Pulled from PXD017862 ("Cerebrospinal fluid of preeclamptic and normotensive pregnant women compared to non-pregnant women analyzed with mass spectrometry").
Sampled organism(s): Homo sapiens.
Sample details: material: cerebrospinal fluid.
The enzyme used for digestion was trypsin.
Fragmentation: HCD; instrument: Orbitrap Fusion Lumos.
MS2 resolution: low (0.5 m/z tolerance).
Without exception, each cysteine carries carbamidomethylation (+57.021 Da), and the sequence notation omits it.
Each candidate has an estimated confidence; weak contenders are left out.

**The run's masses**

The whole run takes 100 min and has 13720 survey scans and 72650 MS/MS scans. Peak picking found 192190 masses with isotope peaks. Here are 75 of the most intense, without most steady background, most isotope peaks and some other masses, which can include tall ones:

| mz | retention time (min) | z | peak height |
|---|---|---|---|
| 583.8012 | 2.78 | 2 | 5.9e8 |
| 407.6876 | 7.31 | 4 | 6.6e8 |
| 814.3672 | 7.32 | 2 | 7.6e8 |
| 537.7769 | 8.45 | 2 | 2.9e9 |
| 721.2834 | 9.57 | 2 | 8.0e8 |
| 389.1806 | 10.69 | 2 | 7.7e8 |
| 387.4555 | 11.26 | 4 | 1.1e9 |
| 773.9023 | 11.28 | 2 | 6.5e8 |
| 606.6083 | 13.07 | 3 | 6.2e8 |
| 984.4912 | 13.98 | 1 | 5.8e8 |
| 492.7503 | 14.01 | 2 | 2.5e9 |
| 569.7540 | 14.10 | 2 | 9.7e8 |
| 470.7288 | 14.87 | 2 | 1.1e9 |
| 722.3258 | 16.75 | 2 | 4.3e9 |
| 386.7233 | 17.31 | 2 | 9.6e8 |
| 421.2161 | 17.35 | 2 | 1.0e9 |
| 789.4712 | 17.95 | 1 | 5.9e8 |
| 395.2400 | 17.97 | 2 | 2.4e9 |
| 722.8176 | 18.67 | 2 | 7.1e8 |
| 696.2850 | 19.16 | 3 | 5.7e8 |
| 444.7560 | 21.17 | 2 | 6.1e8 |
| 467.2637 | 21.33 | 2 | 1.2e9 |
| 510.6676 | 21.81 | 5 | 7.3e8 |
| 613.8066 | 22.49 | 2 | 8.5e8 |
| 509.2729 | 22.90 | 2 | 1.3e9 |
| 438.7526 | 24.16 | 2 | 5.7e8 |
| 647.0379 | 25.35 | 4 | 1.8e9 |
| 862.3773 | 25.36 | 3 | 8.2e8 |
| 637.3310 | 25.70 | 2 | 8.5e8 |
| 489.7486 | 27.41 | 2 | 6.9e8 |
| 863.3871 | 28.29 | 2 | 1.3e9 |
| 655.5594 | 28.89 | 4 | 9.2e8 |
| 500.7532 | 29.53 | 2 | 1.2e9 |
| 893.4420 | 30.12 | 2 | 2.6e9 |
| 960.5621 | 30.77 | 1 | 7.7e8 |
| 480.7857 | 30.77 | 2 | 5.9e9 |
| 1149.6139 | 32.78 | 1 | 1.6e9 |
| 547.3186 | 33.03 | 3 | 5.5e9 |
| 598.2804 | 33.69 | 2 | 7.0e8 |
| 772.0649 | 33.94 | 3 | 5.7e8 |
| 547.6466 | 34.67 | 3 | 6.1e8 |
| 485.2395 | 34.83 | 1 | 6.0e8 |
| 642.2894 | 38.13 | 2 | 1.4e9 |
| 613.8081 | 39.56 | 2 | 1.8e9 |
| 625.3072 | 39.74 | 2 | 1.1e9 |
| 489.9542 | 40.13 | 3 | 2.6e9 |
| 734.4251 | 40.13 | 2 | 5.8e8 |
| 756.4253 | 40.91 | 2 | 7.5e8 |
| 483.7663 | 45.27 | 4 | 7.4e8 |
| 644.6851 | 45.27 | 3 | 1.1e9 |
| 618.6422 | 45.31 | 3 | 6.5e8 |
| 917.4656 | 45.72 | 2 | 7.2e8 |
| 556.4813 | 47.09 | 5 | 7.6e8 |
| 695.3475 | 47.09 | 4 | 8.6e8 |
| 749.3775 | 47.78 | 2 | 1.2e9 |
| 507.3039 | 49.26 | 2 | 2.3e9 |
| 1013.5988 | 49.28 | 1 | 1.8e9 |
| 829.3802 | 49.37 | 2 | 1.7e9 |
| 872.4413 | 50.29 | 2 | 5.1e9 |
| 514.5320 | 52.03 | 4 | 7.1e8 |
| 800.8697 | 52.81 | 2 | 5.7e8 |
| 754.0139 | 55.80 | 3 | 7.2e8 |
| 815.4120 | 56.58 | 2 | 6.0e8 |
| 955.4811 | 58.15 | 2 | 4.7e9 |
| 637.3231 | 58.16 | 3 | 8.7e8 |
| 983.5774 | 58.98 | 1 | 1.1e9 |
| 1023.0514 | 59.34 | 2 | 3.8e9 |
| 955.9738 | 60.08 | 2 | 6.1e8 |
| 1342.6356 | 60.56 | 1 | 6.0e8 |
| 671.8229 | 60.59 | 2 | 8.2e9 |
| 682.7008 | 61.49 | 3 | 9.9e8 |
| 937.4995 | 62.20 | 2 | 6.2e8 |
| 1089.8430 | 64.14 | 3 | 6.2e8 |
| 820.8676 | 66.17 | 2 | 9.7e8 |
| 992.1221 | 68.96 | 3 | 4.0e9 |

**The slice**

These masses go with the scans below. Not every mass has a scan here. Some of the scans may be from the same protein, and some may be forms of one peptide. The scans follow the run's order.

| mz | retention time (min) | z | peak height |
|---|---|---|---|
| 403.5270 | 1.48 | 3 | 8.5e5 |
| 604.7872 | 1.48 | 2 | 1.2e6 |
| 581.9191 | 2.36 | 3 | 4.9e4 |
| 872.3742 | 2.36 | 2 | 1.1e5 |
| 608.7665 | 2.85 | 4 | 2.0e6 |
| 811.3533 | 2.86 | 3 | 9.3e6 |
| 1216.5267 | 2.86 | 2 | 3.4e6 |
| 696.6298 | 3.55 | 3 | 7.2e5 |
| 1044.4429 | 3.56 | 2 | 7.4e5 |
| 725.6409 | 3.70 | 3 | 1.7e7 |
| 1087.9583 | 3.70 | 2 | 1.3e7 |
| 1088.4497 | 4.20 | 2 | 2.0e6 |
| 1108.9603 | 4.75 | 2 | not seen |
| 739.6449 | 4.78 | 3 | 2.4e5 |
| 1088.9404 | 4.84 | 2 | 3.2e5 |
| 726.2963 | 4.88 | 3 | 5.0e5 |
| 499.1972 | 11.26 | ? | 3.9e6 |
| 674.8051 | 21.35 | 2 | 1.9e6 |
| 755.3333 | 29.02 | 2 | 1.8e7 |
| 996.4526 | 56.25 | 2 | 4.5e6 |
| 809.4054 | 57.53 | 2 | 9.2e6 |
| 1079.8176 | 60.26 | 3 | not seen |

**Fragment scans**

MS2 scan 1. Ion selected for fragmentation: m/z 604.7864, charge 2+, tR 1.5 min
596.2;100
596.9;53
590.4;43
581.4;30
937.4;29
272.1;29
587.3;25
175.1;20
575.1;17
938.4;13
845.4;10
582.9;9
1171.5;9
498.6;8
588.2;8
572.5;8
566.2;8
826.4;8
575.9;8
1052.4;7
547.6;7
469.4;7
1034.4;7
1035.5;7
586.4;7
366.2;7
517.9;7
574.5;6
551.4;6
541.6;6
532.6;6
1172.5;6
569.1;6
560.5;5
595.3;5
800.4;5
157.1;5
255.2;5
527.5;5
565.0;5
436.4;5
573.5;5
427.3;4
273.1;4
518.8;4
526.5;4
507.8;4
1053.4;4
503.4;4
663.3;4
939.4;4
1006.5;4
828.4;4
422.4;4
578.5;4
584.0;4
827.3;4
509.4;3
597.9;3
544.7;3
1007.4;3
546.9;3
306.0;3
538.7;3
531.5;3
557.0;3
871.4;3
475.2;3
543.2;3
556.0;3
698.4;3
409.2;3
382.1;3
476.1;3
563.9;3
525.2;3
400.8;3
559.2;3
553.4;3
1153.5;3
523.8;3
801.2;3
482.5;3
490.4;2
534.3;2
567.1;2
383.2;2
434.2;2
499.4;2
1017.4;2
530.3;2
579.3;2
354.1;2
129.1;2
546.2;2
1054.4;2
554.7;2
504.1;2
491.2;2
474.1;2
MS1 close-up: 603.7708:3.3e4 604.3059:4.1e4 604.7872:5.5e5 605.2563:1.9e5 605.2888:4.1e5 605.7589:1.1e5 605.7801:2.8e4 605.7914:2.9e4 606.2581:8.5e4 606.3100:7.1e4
Peaks accounted for:
- y1 +R, 175.1
- y3 +HY, 475.2
- y5 +ST, 663.3
- y6 +H, 800.4
- y7 +H, 937.4
- y8 +D, 1052.4
- b2 +RD, 272.1
- b3 +H, 409.2
- b4 +H, 546.2
- b7 +STH, 871.4
- y1-H2O, 157.1
- y4-NH3, 559.2
- b8-NH3, 1017.4
- a1, 129.1
- a8, 1006.5
- prec-H2O(2+), 596.2
- y6 isotope, 801.2
- y7 isotope, 938.4
- y8 isotope, 1053.4
Ranked matches: {"RDHHSTHYR": "near certain, 99%"}
Source protein: Secretogranin-1 (CHGB, P05060)

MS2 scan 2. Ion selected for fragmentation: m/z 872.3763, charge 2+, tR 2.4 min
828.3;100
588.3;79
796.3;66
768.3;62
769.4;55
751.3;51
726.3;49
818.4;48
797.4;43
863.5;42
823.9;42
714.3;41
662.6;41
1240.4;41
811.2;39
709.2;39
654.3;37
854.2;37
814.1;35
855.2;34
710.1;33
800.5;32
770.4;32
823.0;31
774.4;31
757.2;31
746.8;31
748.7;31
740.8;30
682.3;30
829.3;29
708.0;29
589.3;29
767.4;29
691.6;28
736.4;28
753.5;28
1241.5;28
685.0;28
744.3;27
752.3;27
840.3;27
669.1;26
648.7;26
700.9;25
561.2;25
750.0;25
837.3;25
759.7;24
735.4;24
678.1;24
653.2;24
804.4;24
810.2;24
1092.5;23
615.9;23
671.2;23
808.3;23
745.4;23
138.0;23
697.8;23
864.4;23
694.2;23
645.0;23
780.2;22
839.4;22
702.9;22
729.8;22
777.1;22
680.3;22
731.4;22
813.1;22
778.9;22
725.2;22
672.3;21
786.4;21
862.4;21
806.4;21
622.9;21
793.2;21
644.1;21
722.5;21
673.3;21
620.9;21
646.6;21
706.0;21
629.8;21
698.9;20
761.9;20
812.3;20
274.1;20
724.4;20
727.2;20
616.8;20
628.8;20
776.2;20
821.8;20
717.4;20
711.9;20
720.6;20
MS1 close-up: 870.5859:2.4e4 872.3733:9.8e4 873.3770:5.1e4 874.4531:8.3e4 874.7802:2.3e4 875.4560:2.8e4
Peaks accounted for:
- y5, 588.3
- y6 +H, 725.2
- y7 +N, 839.4
- y11, 1240.4
- y11(2+), 620.9
- y14(2+) +EET, 800.5
- b3 +SGE, 274.1
- b6 +ETG, 561.2
- b8 +SQ, 776.2
- prec-H2O(2+), 863.5
- y5 isotope, 589.3
- y11 isotope, 1241.5
Ranked matches: {"SGEETGSQENHPQESK": "near certain, 99%"}
Source protein: Secretogranin-1 (CHGB, P05060)

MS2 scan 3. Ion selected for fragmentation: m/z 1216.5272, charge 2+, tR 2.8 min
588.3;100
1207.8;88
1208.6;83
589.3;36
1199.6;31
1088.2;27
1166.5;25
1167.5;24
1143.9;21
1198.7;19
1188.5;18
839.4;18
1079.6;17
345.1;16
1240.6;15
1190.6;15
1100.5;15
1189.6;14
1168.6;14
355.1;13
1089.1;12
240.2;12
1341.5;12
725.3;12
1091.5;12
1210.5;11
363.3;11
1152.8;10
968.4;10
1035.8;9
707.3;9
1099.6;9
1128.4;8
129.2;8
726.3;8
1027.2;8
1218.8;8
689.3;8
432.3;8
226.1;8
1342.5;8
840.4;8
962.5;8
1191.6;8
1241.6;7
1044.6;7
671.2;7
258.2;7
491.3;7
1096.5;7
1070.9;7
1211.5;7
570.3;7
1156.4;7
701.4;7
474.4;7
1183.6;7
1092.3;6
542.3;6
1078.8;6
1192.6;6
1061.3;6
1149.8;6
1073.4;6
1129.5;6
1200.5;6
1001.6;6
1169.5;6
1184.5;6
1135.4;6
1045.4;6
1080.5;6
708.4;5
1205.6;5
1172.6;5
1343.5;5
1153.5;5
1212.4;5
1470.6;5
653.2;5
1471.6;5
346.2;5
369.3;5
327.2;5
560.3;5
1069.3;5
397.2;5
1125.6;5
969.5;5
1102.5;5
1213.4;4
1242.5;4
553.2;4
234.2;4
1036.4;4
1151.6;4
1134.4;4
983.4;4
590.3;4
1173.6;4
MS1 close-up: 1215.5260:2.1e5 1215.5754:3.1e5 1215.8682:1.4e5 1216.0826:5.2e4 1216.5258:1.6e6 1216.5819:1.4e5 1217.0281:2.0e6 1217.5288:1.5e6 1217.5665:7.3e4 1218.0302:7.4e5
Against scan 2, the neutral mass is about 688.30 Da heavier. Shared peaks include that scan's y5, y6, y7 and y11. Moved by the same mass: that scan's b3 to 962.5 (b9 here).
Peaks accounted for:
- y2 +SK, 234.2
- y3 +E, 363.3
- y4 +Q, 491.3
- y5 +P, 588.3
- y6 +H, 725.3
- y7 +N, 839.4
- y8 +E, 968.4
- y9 +Q, 1096.5
- y10 +S, 1183.6
- y11 +G, 1240.6
- y12 +T, 1341.5
- y13 +E, 1470.6
- y19(2+), 1044.6
- y20(2+) +S, 1088.2
- b2 +EK, 258.2
- b3 +S, 345.1
- b4 +S, 432.3
- b5 +Q, 560.3
- b6 +E, 689.3
- b9 +SGE, 962.5
- b10 +E, 1091.5
- y5-H2O, 570.3
- y6-H2O, 707.3
- y10-NH3, 1166.5
- b2-H2O, 240.2
- b3-H2O, 327.2
- b5-H2O, 542.3
- b10-H2O, 1073.4
- prec-H2O(2+), 1207.8
- y5 isotope, 589.3
- y7 isotope, 840.4
- y8 isotope, 969.5
- b10 isotope, 1092.3
- y10-NH3 isotope, 1167.5
- y10 isotope, 1184.5
- y11 isotope, 1241.6
- y12 isotope, 1342.5
- y13 isotope, 1471.6
Ranked matches: {"EKSSQESGEETGSQENHPQESK": "near certain, 99%"}
Source protein: Secretogranin-1 (CHGB, P05060)

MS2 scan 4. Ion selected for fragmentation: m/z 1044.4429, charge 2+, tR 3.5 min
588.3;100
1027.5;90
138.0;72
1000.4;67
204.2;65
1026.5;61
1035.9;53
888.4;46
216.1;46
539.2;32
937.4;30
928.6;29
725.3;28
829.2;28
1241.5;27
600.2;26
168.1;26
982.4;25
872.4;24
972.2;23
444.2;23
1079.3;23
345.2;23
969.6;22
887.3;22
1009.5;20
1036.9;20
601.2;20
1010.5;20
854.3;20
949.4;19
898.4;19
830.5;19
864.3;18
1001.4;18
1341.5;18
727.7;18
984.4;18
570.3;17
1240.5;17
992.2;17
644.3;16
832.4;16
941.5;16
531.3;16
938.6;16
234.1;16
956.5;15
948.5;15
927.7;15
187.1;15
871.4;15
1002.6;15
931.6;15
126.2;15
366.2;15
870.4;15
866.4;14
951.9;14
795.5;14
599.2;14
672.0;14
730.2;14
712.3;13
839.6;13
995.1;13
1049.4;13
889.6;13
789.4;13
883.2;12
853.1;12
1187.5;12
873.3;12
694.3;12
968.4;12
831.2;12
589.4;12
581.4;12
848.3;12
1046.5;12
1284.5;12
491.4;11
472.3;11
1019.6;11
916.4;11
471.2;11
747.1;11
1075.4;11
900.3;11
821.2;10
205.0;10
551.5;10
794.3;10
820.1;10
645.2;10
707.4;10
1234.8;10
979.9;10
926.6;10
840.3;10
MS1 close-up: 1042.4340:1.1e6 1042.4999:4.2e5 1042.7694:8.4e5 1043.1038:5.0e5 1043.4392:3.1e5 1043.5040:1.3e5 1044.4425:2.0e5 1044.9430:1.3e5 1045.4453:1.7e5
Compared with scan 2, the neutral mass is about 344.13 Da heavier. Recurring here: scan 2's y5, y6, y7 and y11.
Peaks accounted for:
- y2 +SK, 234.1
- y4 +QE, 491.4
- y5 +P, 588.3
- y6 +H, 725.3
- y7 +N, 839.6
- y8 +E, 968.4
- y11 +GSQ, 1240.5
- y12 +T, 1341.5
- b2 +SQ, 216.1
- b3 +E, 345.2
- b8, 848.3
- y5-H2O, 570.3
- y6-H2O, 707.4
- b5-H2O, 471.2
- b5-NH3, 472.3
- b6-H2O, 600.2
- b7-NH3, 730.2
- b8-NH3, 831.2
- b9-H2O, 887.3
- prec-H2O(2+), 1035.9
- y5 isotope, 589.4
Ranked matches: {"SQESGEETGSQENHPQESK": "near certain, 99%"}
Source protein: Secretogranin-1 (CHGB, P05060)

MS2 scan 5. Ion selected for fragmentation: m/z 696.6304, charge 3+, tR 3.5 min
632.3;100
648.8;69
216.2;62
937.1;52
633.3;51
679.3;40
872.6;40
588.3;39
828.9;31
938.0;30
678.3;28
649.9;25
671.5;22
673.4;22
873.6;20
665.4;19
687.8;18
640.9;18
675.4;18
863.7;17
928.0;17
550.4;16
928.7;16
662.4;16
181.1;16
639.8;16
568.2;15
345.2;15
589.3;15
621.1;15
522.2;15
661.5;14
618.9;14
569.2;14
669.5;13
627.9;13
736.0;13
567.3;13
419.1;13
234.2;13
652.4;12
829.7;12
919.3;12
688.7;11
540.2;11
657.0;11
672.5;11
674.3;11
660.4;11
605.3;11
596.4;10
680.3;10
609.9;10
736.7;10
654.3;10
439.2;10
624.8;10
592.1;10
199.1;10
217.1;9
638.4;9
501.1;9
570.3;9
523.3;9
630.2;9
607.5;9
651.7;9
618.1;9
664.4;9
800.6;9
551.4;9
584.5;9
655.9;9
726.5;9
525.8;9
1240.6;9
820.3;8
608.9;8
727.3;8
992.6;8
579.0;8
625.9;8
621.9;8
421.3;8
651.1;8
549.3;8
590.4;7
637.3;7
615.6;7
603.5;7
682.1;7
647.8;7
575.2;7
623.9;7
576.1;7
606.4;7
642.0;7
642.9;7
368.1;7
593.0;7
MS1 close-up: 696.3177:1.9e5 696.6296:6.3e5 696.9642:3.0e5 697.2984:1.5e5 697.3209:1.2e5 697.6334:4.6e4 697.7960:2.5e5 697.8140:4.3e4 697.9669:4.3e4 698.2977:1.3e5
The same neutral mass as scan 4, at another charge and at about the same time. The peaks in common include that scan's b2, b3, y2, y5 and y11.
Peaks accounted for:
- y2 +SK, 234.2
- y5 +PQE, 588.3
- y11, 1240.6
- y11(2+), 621.1
- y12(2+) +T, 671.5
- y13(2+) +E, 736.0
- y14(2+) +E, 800.6
- y15(2+) +G, 828.9
- y16(2+) +S, 872.6
- y17(2+) +E, 937.1
- b2 +SQ, 216.2
- b3 +E, 345.2
- b6 +SGE, 618.1
- b2-NH3, 199.1
- b17(2+) or y17-H2O(2+), 928.0
- y5 isotope, 589.3
Ranked matches: {"SQESGEETGSQENHPQESK": "near certain, 99%"}
Source protein: Secretogranin-1 (CHGB, P05060)

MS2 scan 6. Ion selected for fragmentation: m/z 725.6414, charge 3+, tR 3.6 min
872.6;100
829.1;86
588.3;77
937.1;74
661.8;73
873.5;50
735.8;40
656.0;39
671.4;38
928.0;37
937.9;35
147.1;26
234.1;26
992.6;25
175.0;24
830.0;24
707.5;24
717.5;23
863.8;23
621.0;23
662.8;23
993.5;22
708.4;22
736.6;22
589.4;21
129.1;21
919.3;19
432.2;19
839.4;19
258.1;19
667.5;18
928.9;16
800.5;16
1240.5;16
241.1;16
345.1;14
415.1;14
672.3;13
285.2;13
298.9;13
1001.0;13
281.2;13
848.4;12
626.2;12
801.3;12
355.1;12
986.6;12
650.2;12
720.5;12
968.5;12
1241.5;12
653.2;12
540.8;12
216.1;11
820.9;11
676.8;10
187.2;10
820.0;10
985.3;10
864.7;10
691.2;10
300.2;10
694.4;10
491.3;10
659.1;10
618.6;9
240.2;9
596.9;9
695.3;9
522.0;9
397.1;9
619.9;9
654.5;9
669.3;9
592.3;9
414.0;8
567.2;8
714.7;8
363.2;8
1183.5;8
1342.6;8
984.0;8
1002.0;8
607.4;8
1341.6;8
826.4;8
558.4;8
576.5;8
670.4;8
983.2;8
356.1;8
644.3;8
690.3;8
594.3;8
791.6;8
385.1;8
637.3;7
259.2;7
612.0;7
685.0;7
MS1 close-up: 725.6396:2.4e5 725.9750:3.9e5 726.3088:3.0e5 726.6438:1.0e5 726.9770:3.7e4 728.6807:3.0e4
Compared with scan 4, this peptide measures about 87.03 Da heavier. Shared peaks include that scan's y2, y4, y5, y7, y8, y11 and y12. Shifted by that mass: that scan's b3 to 432.2 (b4 here).
Peaks accounted for:
- y1 +K, 147.1
- y2 +S, 234.1
- y3 +E, 363.2
- y4 +Q, 491.3
- y5 +P, 588.3
- y7 +NH, 839.4
- y8 +E, 968.5
- y10 +SQ, 1183.5
- y10(2+), 592.3
- y11 +G, 1240.5
- y11(2+), 621.0
- y12 +T, 1341.6
- y12(2+), 671.4
- y13(2+) +E, 735.8
- y14(2+) +E, 800.5
- y15(2+) +G, 829.1
- y16(2+) +S, 872.6
- y17(2+) +E, 937.1
- y18(2+) +Q, 1001.0
- b2 +SS, 175.0
- b4 +QE, 432.2
- y1-H2O, 129.1
- y2-H2O, 216.1
- y3-H2O, 345.1
- y11-H2O(2+), 612.0
- y17-H2O(2+), 928.0
- b3-H2O, 285.2
- y5 isotope, 589.4
- y11 isotope, 1241.5
- y12 isotope, 1342.6
Ranked matches: {"SSQESGEETGSQENHPQESK": "near certain, 99%"}
Source protein: Secretogranin-1 (CHGB, P05060)

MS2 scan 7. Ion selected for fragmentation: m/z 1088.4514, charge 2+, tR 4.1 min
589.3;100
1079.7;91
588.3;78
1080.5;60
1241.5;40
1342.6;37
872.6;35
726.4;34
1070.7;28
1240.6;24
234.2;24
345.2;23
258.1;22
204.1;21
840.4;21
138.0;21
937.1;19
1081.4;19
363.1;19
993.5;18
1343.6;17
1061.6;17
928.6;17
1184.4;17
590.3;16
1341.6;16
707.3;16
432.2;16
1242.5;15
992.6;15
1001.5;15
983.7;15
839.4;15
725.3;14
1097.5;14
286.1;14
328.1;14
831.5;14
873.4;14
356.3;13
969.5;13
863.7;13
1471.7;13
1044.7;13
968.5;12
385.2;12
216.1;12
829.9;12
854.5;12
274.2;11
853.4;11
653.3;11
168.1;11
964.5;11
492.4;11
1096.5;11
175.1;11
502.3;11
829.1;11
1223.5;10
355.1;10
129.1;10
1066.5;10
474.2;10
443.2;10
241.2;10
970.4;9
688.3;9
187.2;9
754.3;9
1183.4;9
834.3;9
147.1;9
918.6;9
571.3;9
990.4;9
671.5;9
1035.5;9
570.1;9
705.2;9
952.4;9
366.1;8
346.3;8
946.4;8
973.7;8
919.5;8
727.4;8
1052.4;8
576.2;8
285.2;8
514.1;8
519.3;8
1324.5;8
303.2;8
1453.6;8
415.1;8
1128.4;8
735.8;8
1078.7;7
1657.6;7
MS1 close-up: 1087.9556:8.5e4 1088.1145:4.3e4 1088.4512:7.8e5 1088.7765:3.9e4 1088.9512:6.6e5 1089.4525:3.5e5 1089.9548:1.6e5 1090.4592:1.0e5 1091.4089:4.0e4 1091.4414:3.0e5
Relative to scan 6, the neutral mass is about 0.99 Da heavier. Shared peaks include scan 6's b2, b4, y2, y3 and y5.
Peaks accounted for:
- y2 +SK, 234.2
- y3 +E, 363.1
- y5 +PQ, 588.3
- y6 +H, 725.3
- y7 +N(deam), 840.4
- y8 +E, 969.5
- y9 +Q, 1097.5
- y10 +S, 1184.4
- y11 +G, 1241.5
- y12 +T, 1342.6
- y13 +E, 1471.7
- y18(2+), 1001.5
- b2 +SS, 175.1
- b3 +Q, 303.2
- b4 +E, 432.2
- b5 +S, 519.3
- b6 +G, 576.2
- b7 +E, 705.2
- b8 +E, 834.3
- y1-H2O, 129.1
- y2-H2O, 216.1
- y3-H2O, 345.2
- y4-NH3, 474.2
- y5-NH3, 571.3
- y6-H2O, 707.3
- y8-NH3, 952.4
- y11-H2O, 1223.5
- y12-H2O, 1324.5
- y13-H2O, 1453.6
- b3-H2O, 285.2
- b3-NH3, 286.1
- b4-NH3, 415.1
- b5-NH3, 502.3
- b7-NH3, 688.3
- y1 or a2, 147.1
- prec-H2O(2+), 1079.7
- y8 isotope, 970.4
- y11 isotope, 1242.5
- y12 isotope, 1343.6
Ranked matches: {"SSQESGEETGSQEN(deam)HPQESK": "toss-up, 50%", "SSQESGEETGSQENHPQ(deam)ESK": "long shot, 30%", "SSQESGEETGSQ(deam)ENHPQESK": "long shot, 10%"}
Source protein: Secretogranin-1 (CHGB, P05060)

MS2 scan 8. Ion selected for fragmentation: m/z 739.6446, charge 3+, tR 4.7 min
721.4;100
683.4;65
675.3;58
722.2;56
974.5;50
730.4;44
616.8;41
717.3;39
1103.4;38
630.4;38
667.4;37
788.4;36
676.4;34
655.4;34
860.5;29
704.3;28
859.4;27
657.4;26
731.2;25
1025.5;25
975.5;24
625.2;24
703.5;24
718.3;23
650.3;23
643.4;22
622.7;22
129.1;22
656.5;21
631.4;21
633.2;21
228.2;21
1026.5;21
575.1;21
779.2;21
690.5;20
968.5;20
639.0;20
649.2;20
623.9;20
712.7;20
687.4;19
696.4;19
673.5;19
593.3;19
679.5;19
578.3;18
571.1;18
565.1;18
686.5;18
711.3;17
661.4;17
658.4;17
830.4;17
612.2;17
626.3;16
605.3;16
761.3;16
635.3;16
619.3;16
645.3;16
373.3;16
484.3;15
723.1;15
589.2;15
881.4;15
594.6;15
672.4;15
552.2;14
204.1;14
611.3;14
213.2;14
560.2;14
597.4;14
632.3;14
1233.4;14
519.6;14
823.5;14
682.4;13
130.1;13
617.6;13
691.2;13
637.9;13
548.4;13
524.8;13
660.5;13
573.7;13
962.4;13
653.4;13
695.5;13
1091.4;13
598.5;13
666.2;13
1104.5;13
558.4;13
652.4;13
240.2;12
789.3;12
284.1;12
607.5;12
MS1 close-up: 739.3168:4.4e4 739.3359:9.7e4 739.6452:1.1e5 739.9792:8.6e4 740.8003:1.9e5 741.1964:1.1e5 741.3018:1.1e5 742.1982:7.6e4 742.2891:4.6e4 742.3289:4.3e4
Relative to scan 3, the neutral mass is about 215.13 Da lighter. Recurring here: that scan's b5, b9 and b10. Shifted by that mass: that scan's y5 to 373.3 (y3 here), y9 to 881.4 (y7 here), y10 to 968.5 (y8 here), y11 to 1025.5 (y9 here).
Peaks accounted for:
- y3 +PQE, 373.3
- y7, 881.4
- y8 +S, 968.5
- y9 +G, 1025.5
- y13(2+), 721.4
- b5, 560.2
- b9, 962.4
- b10 +E, 1091.4
- b12(2+) +TG, 625.2
- b15-H2O(2+), 788.4
Ranked matches: {"EKSSQESGEETGSQENHPQE": "near certain, 99%"}
Source protein: Secretogranin-1 (CHGB, P05060)

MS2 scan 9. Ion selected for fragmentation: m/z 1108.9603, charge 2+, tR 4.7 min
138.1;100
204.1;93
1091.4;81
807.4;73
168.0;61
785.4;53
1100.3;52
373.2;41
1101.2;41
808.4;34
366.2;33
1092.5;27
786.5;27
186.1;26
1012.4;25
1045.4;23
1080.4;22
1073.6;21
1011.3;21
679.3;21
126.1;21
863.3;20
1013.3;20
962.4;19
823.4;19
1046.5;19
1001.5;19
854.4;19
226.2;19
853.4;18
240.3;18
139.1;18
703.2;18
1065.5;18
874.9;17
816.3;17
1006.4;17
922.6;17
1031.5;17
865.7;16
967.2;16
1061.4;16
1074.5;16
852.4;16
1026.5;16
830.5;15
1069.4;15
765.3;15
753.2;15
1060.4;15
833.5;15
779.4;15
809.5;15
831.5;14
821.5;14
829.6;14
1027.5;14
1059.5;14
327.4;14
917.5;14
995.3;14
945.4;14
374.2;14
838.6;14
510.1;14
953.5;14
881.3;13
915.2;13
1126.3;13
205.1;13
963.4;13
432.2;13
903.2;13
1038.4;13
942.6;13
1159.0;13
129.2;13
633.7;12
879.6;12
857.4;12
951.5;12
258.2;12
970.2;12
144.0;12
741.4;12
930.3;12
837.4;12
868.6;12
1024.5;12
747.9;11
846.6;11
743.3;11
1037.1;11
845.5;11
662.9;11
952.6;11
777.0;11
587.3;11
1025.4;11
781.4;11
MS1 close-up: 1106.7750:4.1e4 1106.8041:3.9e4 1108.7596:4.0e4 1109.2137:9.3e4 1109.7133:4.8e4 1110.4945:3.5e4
The same neutral mass as scan 8, at another charge and at about the same time. Shared peaks include that scan's b9, b10, y3 and y7.
Peaks accounted for:
- y3 +PQE, 373.2
- y4 +H, 510.1
- y6 +EN, 753.2
- y7 +Q, 881.3
- y10 +TGS, 1126.3
- b2 +EK, 258.2
- b4 +SS, 432.2
- b8, 833.5
- b9 +E, 962.4
- b10 +E, 1091.4
- b8-NH3, 816.3
- b9-NH3, 945.4
- prec-H2O(2+), 1100.3
- y3 isotope, 374.2
- b9 isotope, 963.4
- b10 isotope, 1092.5
Ranked matches: {"EKSSQESGEETGSQENHPQE": "near certain, 99%"}
Source protein: Secretogranin-1 (CHGB, P05060)

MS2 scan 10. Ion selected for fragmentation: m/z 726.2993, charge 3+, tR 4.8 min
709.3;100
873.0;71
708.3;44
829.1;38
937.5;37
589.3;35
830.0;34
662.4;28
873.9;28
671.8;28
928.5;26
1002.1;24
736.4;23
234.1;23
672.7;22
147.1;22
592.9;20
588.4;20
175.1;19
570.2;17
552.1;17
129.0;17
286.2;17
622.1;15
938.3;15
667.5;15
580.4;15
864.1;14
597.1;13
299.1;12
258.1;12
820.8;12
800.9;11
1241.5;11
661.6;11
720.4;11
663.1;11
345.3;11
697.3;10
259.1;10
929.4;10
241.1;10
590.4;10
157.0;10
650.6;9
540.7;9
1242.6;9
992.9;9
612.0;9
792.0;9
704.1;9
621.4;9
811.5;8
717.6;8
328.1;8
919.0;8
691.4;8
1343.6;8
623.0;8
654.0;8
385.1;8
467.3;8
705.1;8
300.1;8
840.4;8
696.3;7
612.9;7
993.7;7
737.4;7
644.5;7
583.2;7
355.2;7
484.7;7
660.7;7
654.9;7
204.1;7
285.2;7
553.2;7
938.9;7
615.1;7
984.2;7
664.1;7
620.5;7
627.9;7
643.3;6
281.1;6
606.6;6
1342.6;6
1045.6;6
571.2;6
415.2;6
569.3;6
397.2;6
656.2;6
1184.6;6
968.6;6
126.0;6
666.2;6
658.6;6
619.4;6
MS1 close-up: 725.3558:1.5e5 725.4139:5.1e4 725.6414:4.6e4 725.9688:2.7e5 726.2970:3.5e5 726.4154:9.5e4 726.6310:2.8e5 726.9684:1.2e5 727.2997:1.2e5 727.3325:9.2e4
Peaks accounted for:
- y1 +K, 147.1
- y2 +S, 234.1
- y5 +PQE, 588.4
- y8 +ENH, 968.6
- y10 +SQ(deam), 1184.6
- y10(2+), 592.9
- y11 +G, 1241.5
- y11(2+), 621.4
- y12 +T, 1342.6
- y12(2+), 671.8
- y13(2+) +E, 736.4
- y14(2+) +E, 800.9
- y15(2+) +G, 829.1
- y16(2+) +S, 873.0
- y17(2+) +E, 937.5
- y18(2+) +Q(deam), 1002.1
- y19(2+) +S, 1045.6
- b2 +SS, 175.1
- b11(2+), 540.7
- y1-H2O, 129.0
- y3-H2O, 345.3
- y5-H2O, 570.2
- y6-NH3, 708.3
- y14-H2O(2+), 792.0
- b2-H2O, 157.0
- b3-H2O, 286.2
- b4-H2O, 415.2
- prec-H2O(3+), 720.4
- y5-H2O isotope, 571.2
- y11 isotope, 1242.6
Ranked matches: {"SSQ(deam)ESGEETGSQ(deam)ENHPQESK": "long shot, 35%", "SSQESGEETGSQENHPQ(deam)ESK isolated at M+1": "long shot, 25%", "SSQ(deam)ESGEETGSQENHPQ(deam)ESK": "long shot, 20%", "SSQ(deam)ESGEETGSQEN(deam)HPQESK": "long shot, 15%"}
Source protein: Secretogranin-1 (CHGB, P05060)

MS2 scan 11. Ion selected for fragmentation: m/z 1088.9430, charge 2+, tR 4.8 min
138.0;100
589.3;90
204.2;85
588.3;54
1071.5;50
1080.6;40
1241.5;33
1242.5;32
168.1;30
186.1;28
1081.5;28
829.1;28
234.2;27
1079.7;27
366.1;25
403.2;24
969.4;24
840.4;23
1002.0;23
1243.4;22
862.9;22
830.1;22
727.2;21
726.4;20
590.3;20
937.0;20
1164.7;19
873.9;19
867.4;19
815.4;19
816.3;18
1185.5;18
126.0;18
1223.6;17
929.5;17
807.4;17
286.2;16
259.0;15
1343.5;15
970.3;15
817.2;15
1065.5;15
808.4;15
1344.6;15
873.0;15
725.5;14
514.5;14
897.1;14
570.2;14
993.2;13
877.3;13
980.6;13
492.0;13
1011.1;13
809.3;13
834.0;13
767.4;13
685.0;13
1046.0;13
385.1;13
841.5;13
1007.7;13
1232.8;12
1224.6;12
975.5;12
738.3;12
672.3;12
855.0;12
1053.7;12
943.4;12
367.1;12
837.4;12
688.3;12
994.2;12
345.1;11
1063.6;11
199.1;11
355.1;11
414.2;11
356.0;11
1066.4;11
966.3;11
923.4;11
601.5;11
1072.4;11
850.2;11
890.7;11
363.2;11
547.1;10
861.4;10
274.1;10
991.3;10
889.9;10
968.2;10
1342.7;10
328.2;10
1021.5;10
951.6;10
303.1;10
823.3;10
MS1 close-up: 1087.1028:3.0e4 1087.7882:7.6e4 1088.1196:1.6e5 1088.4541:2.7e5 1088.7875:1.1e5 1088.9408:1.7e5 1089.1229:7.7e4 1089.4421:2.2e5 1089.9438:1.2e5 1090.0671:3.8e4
Peaks accounted for:
- y2 +SK, 234.2
- y3 +E, 363.2
- y5 +PQ(deam), 589.3
- y6 +H, 726.4
- y7 +N, 840.4
- y8 +E, 969.4
- y10 +SQ(deam), 1185.5
- y12 +TG, 1343.5
- y12(2+), 672.3
- y18(2+), 1002.0
- b3 +SSQ, 303.1
- b3-NH3, 286.2
- b4-H2O, 414.2
- b7-NH3, 688.3
- y5 isotope, 590.3
- y7 isotope, 841.5
- y8 isotope, 970.3
- y12 isotope, 1344.6
Ranked matches: {"SSQESGEETGSQ(deam)ENHPQ(deam)ESK": "long shot, 35%", "SSQESGEETGSQ(deam)EN(deam)HPQESK": "long shot, 35%", "SSQESGEETGSQEN(deam)HPQ(deam)ESK": "long shot, 20%"}
Source protein: Secretogranin-1 (CHGB, P05060)

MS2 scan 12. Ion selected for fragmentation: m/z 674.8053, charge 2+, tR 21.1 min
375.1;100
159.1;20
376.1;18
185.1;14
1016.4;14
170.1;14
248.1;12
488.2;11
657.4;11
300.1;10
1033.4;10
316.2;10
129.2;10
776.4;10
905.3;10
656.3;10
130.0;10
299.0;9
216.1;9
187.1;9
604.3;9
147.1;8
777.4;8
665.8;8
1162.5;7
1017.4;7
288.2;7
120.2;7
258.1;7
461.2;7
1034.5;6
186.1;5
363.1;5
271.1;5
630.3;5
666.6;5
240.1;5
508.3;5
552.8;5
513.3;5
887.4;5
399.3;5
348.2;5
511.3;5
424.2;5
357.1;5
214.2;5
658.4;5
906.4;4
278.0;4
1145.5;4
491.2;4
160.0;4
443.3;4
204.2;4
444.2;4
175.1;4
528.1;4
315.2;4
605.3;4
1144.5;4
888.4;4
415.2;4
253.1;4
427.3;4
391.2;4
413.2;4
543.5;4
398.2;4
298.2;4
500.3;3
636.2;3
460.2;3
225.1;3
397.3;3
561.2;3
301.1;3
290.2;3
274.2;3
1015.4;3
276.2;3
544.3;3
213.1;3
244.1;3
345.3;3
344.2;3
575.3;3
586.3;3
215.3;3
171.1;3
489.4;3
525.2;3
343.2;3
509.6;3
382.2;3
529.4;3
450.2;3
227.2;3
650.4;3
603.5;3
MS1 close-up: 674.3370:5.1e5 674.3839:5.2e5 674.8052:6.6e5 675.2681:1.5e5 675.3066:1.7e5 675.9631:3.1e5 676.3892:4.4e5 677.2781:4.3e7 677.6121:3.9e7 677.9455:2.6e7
Peaks accounted for:
- y1 +K, 147.1
- y2 +T, 248.1
- y3 +D, 363.1
- y4 +Q, 491.2
- y5 +L, 604.3
- y7 +GD, 776.4
- y8 +Q(deam), 905.3
- y9 +Q, 1033.4
- y10 +Q(deam), 1162.5
- b2 +WQ(deam), 316.2
- b5 +QQ(deam)G, 630.3
- y1-H2O, 129.2
- y5-H2O, 586.3
- y8-H2O, 887.4
- y9-H2O, 1015.4
- y9-NH3, 1016.4
- y10-H2O, 1144.5
- y10-NH3, 1145.5
- b2-H2O, 298.2
- b2-NH3, 299.0
- a2, 288.2
- y5 isotope, 605.3
- y8 isotope, 906.4
- y9-NH3 isotope, 1017.4
- y9 isotope, 1034.5
Ranked matches: {"WQ(deam)QQ(deam)GDLQDTK": "very likely, 90%", "WQ(deam)QQGDLQ(deam)DTK": "long shot, 5%"}
Source protein: Secretogranin-1 (CHGB, P05060)

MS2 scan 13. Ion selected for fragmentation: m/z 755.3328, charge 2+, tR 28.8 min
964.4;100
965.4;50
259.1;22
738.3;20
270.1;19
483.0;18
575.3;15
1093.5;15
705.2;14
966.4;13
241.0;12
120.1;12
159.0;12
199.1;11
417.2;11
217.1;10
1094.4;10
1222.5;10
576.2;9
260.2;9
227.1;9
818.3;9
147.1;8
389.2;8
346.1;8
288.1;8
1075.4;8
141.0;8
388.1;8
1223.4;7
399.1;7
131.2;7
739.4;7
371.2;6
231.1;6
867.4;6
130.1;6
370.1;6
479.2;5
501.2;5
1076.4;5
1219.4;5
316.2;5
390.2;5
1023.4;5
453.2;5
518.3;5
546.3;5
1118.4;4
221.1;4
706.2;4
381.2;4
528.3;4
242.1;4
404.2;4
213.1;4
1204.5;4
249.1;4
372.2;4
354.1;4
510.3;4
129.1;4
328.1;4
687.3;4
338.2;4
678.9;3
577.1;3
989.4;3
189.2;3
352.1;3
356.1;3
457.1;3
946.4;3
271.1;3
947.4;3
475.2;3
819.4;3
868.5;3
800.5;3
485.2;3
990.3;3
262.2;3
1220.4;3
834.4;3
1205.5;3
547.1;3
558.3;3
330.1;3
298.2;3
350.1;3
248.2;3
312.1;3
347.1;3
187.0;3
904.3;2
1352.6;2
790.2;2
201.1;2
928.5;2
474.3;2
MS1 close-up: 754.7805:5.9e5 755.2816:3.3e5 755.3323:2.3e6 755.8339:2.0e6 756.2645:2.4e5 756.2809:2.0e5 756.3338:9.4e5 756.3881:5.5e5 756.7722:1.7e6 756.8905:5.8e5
Peaks accounted for:
- y1 +K, 147.1
- y3 +EI, 389.2
- y5 +GE, 575.3
- y6 +Y, 738.3
- y7 +E, 867.4
- y8 +P, 964.4
- y8(2+), 483.0
- y9 +E, 1093.5
- y10 +E, 1222.5
- b2 +AS, 159.0
- b3 +E, 288.1
- b4 +E, 417.2
- b5 +E, 546.3
- y1-H2O, 129.1
- y1-NH3, 130.1
- y3-H2O, 371.2
- y4-NH3, 501.2
- y5-NH3, 558.3
- y8-H2O, 946.4
- y9-H2O, 1075.4
- y10-H2O, 1204.5
- b2-H2O, 141.0
- b3-H2O, 270.1
- b4-H2O, 399.1
- b5-H2O, 528.3
- y6 isotope, 739.4
- y7 isotope, 868.5
- y8 isotope, 965.4
- y9 isotope, 1094.4
- y10 isotope, 1223.4
Ranked matches: {"ASEEEPEYGEEIK": "near certain, 99%"}
Source protein: Secretogranin-1 (CHGB, P05060)

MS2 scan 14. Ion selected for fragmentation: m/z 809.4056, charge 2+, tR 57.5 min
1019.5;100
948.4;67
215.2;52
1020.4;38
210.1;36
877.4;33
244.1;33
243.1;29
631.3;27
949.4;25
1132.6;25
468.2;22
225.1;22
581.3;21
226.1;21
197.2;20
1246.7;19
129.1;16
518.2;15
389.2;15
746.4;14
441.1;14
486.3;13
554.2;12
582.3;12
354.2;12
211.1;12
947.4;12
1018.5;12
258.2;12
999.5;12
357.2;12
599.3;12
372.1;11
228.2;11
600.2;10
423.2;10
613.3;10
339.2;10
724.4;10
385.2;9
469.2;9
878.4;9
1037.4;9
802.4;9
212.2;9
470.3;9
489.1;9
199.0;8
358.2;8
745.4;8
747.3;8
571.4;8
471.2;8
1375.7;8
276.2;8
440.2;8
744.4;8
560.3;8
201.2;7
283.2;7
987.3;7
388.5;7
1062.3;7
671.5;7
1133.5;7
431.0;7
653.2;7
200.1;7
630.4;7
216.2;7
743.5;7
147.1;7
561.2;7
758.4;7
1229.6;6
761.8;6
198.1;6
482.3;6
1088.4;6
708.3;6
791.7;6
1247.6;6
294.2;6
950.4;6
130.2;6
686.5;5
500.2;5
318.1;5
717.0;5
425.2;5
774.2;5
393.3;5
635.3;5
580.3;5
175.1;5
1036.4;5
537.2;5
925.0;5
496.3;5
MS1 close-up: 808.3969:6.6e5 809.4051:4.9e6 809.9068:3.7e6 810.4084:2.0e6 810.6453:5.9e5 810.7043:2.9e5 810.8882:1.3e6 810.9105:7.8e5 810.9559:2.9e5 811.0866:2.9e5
Peaks accounted for:
- y1 +K, 147.1
- y2 +Q(deam), 276.2
- y3 +L, 389.2
- y4 +E, 518.2
- y5 +L, 631.3
- y6 +D, 746.4
- y7 +M, 877.4
- y8 +A, 948.4
- y9 +A, 1019.5
- y10 +L, 1132.6
- y11 +N, 1246.7
- y12 +E, 1375.7
- y13(2+) +L, 745.4
- b2 +EL, 243.1
- b3 +E, 372.1
- b4 +N, 486.3
- b5 +L, 599.3
- b9, 987.3
- y1-H2O, 129.1
- y2-H2O, 258.2
- y4-H2O, 500.2
- y5-H2O, 613.3
- b2-H2O, 225.1
- b3-H2O, 354.2
- b4-H2O, 468.2
- b5-H2O, 581.3
- b6-NH3, 653.2
- b7-NH3, 724.4
- a2, 215.2
- a5, 571.4
- y6 isotope, 747.3
- y7 isotope, 878.4
- y8 isotope, 949.4
- y9 isotope, 1020.4
- y10 isotope, 1133.5
- y11 isotope, 1247.6
Ranked matches: {"ELENLAAMDLELQ(deam)K": "near certain, 99%"}
Source protein: Secretogranin-1 (CHGB, P05060)

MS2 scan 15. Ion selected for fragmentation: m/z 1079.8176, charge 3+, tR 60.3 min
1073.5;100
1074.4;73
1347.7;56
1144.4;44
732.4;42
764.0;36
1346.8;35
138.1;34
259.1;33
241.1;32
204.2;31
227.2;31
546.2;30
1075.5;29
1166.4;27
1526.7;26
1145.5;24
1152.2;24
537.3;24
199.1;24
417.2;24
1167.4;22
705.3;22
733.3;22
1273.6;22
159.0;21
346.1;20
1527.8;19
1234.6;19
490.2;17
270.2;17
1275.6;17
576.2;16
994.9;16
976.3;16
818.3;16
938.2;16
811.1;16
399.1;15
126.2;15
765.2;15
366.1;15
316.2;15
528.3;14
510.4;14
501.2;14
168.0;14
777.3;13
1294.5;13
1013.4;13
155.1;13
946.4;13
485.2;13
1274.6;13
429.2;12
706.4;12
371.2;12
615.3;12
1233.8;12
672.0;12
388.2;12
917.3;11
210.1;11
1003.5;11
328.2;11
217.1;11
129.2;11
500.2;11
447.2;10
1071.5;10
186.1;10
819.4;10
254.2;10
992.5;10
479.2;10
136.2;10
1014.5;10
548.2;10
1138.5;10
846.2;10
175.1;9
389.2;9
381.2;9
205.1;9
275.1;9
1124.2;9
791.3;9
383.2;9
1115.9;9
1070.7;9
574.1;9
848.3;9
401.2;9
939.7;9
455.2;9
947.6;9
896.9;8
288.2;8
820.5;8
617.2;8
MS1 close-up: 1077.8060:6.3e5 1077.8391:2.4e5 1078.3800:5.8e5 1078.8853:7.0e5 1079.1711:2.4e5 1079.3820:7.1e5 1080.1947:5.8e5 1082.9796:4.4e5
Compared with scan 13, the neutral mass is about 1727.78 Da heavier. The peaks in common include scan 13's b3, b4 and b5. Shifted by that mass, divided by the ion's charge: that scan's y8(2+) to 1346.8 (y23(2+) here).
Peaks accounted for:
- y1 +R, 175.1
- y3 +WE, 490.2
- y5 +LE, 732.4
- y7 +ED, 976.3
- y8 +P, 1073.5
- y8(2+), 537.3
- y9 +A, 1144.4
- y10 +Q(deam), 1273.6
- y13 +PGV, 1526.7
- y13(2+), 764.0
- y16(2+) +KGY, 938.2
- y17(2+) +I, 994.9
- y20(2+) +GEE, 1152.2
- y21(2+) +Y, 1233.8
- y23(2+) +PE, 1346.8
- b3 +ASE, 288.2
- b4 +E, 417.2
- b5 +E, 546.2
- b9, 992.5
- b4-H2O, 399.1
- imm. Y, 136.2
- y5 isotope, 733.3
- y8 isotope, 1074.4
- y9 isotope, 1145.5
- y10 isotope, 1274.6
- y13 isotope, 1527.8
Ranked matches: {"ASEEEPEYGEEIKGYPGVQ(deam)APEDLEWER": "very likely, 95%"}
Source protein: Secretogranin-1 (CHGB, P05060)

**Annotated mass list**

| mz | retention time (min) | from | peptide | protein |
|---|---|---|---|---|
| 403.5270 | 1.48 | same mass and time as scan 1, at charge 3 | RDHHSTHYR | CHGB |
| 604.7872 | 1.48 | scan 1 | RDHHSTHYR | CHGB |
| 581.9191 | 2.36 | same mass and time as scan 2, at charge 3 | SGEETGSQENHPQESK | CHGB |
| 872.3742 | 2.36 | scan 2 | SGEETGSQENHPQESK | CHGB |
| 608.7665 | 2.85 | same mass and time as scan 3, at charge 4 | EKSSQESGEETGSQENHPQESK | CHGB |
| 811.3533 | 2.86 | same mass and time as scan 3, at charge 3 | EKSSQESGEETGSQENHPQESK | CHGB |
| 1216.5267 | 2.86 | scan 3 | EKSSQESGEETGSQENHPQESK | CHGB |
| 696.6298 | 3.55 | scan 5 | SQESGEETGSQENHPQESK | CHGB |
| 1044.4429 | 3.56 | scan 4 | SQESGEETGSQENHPQESK | CHGB |
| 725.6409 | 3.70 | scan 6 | SSQESGEETGSQENHPQESK | CHGB |
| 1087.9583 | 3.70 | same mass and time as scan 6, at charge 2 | SSQESGEETGSQENHPQESK | CHGB |
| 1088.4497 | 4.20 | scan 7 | SSQESGEETGSQEN(deam)HPQESK (site uncertain) | CHGB |
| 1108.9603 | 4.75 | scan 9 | EKSSQESGEETGSQENHPQE | CHGB |
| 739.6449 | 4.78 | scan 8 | EKSSQESGEETGSQENHPQE | CHGB |
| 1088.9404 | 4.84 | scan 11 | SSQESGEETGSQ(deam)ENHPQ(deam)ESK (site uncertain) | CHGB |
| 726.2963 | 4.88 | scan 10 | SSQ(deam)ESGEETGSQ(deam)ENHPQESK (modification uncertain) | CHGB |
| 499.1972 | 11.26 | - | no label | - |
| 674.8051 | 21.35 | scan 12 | WQ(deam)QQ(deam)GDLQDTK (site uncertain) | CHGB |
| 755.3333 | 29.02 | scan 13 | ASEEEPEYGEEIK | CHGB |
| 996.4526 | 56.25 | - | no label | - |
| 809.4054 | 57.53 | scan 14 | ELENLAAMDLELQ(deam)K | CHGB |
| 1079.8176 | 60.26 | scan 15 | ASEEEPEYGEEIKGYPGVQ(deam)APEDLEWER | CHGB |

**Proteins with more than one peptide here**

- Scans 1, 2, 3, 4, 5, 6, 7, 8, 9, 10, 11, 12, 13, 14 and 15: 10 peptides of Secretogranin-1 (CHGB, P05060). These scans cover residues 233-254, 325-361, 483-493 and 655-668 of its 677 residues.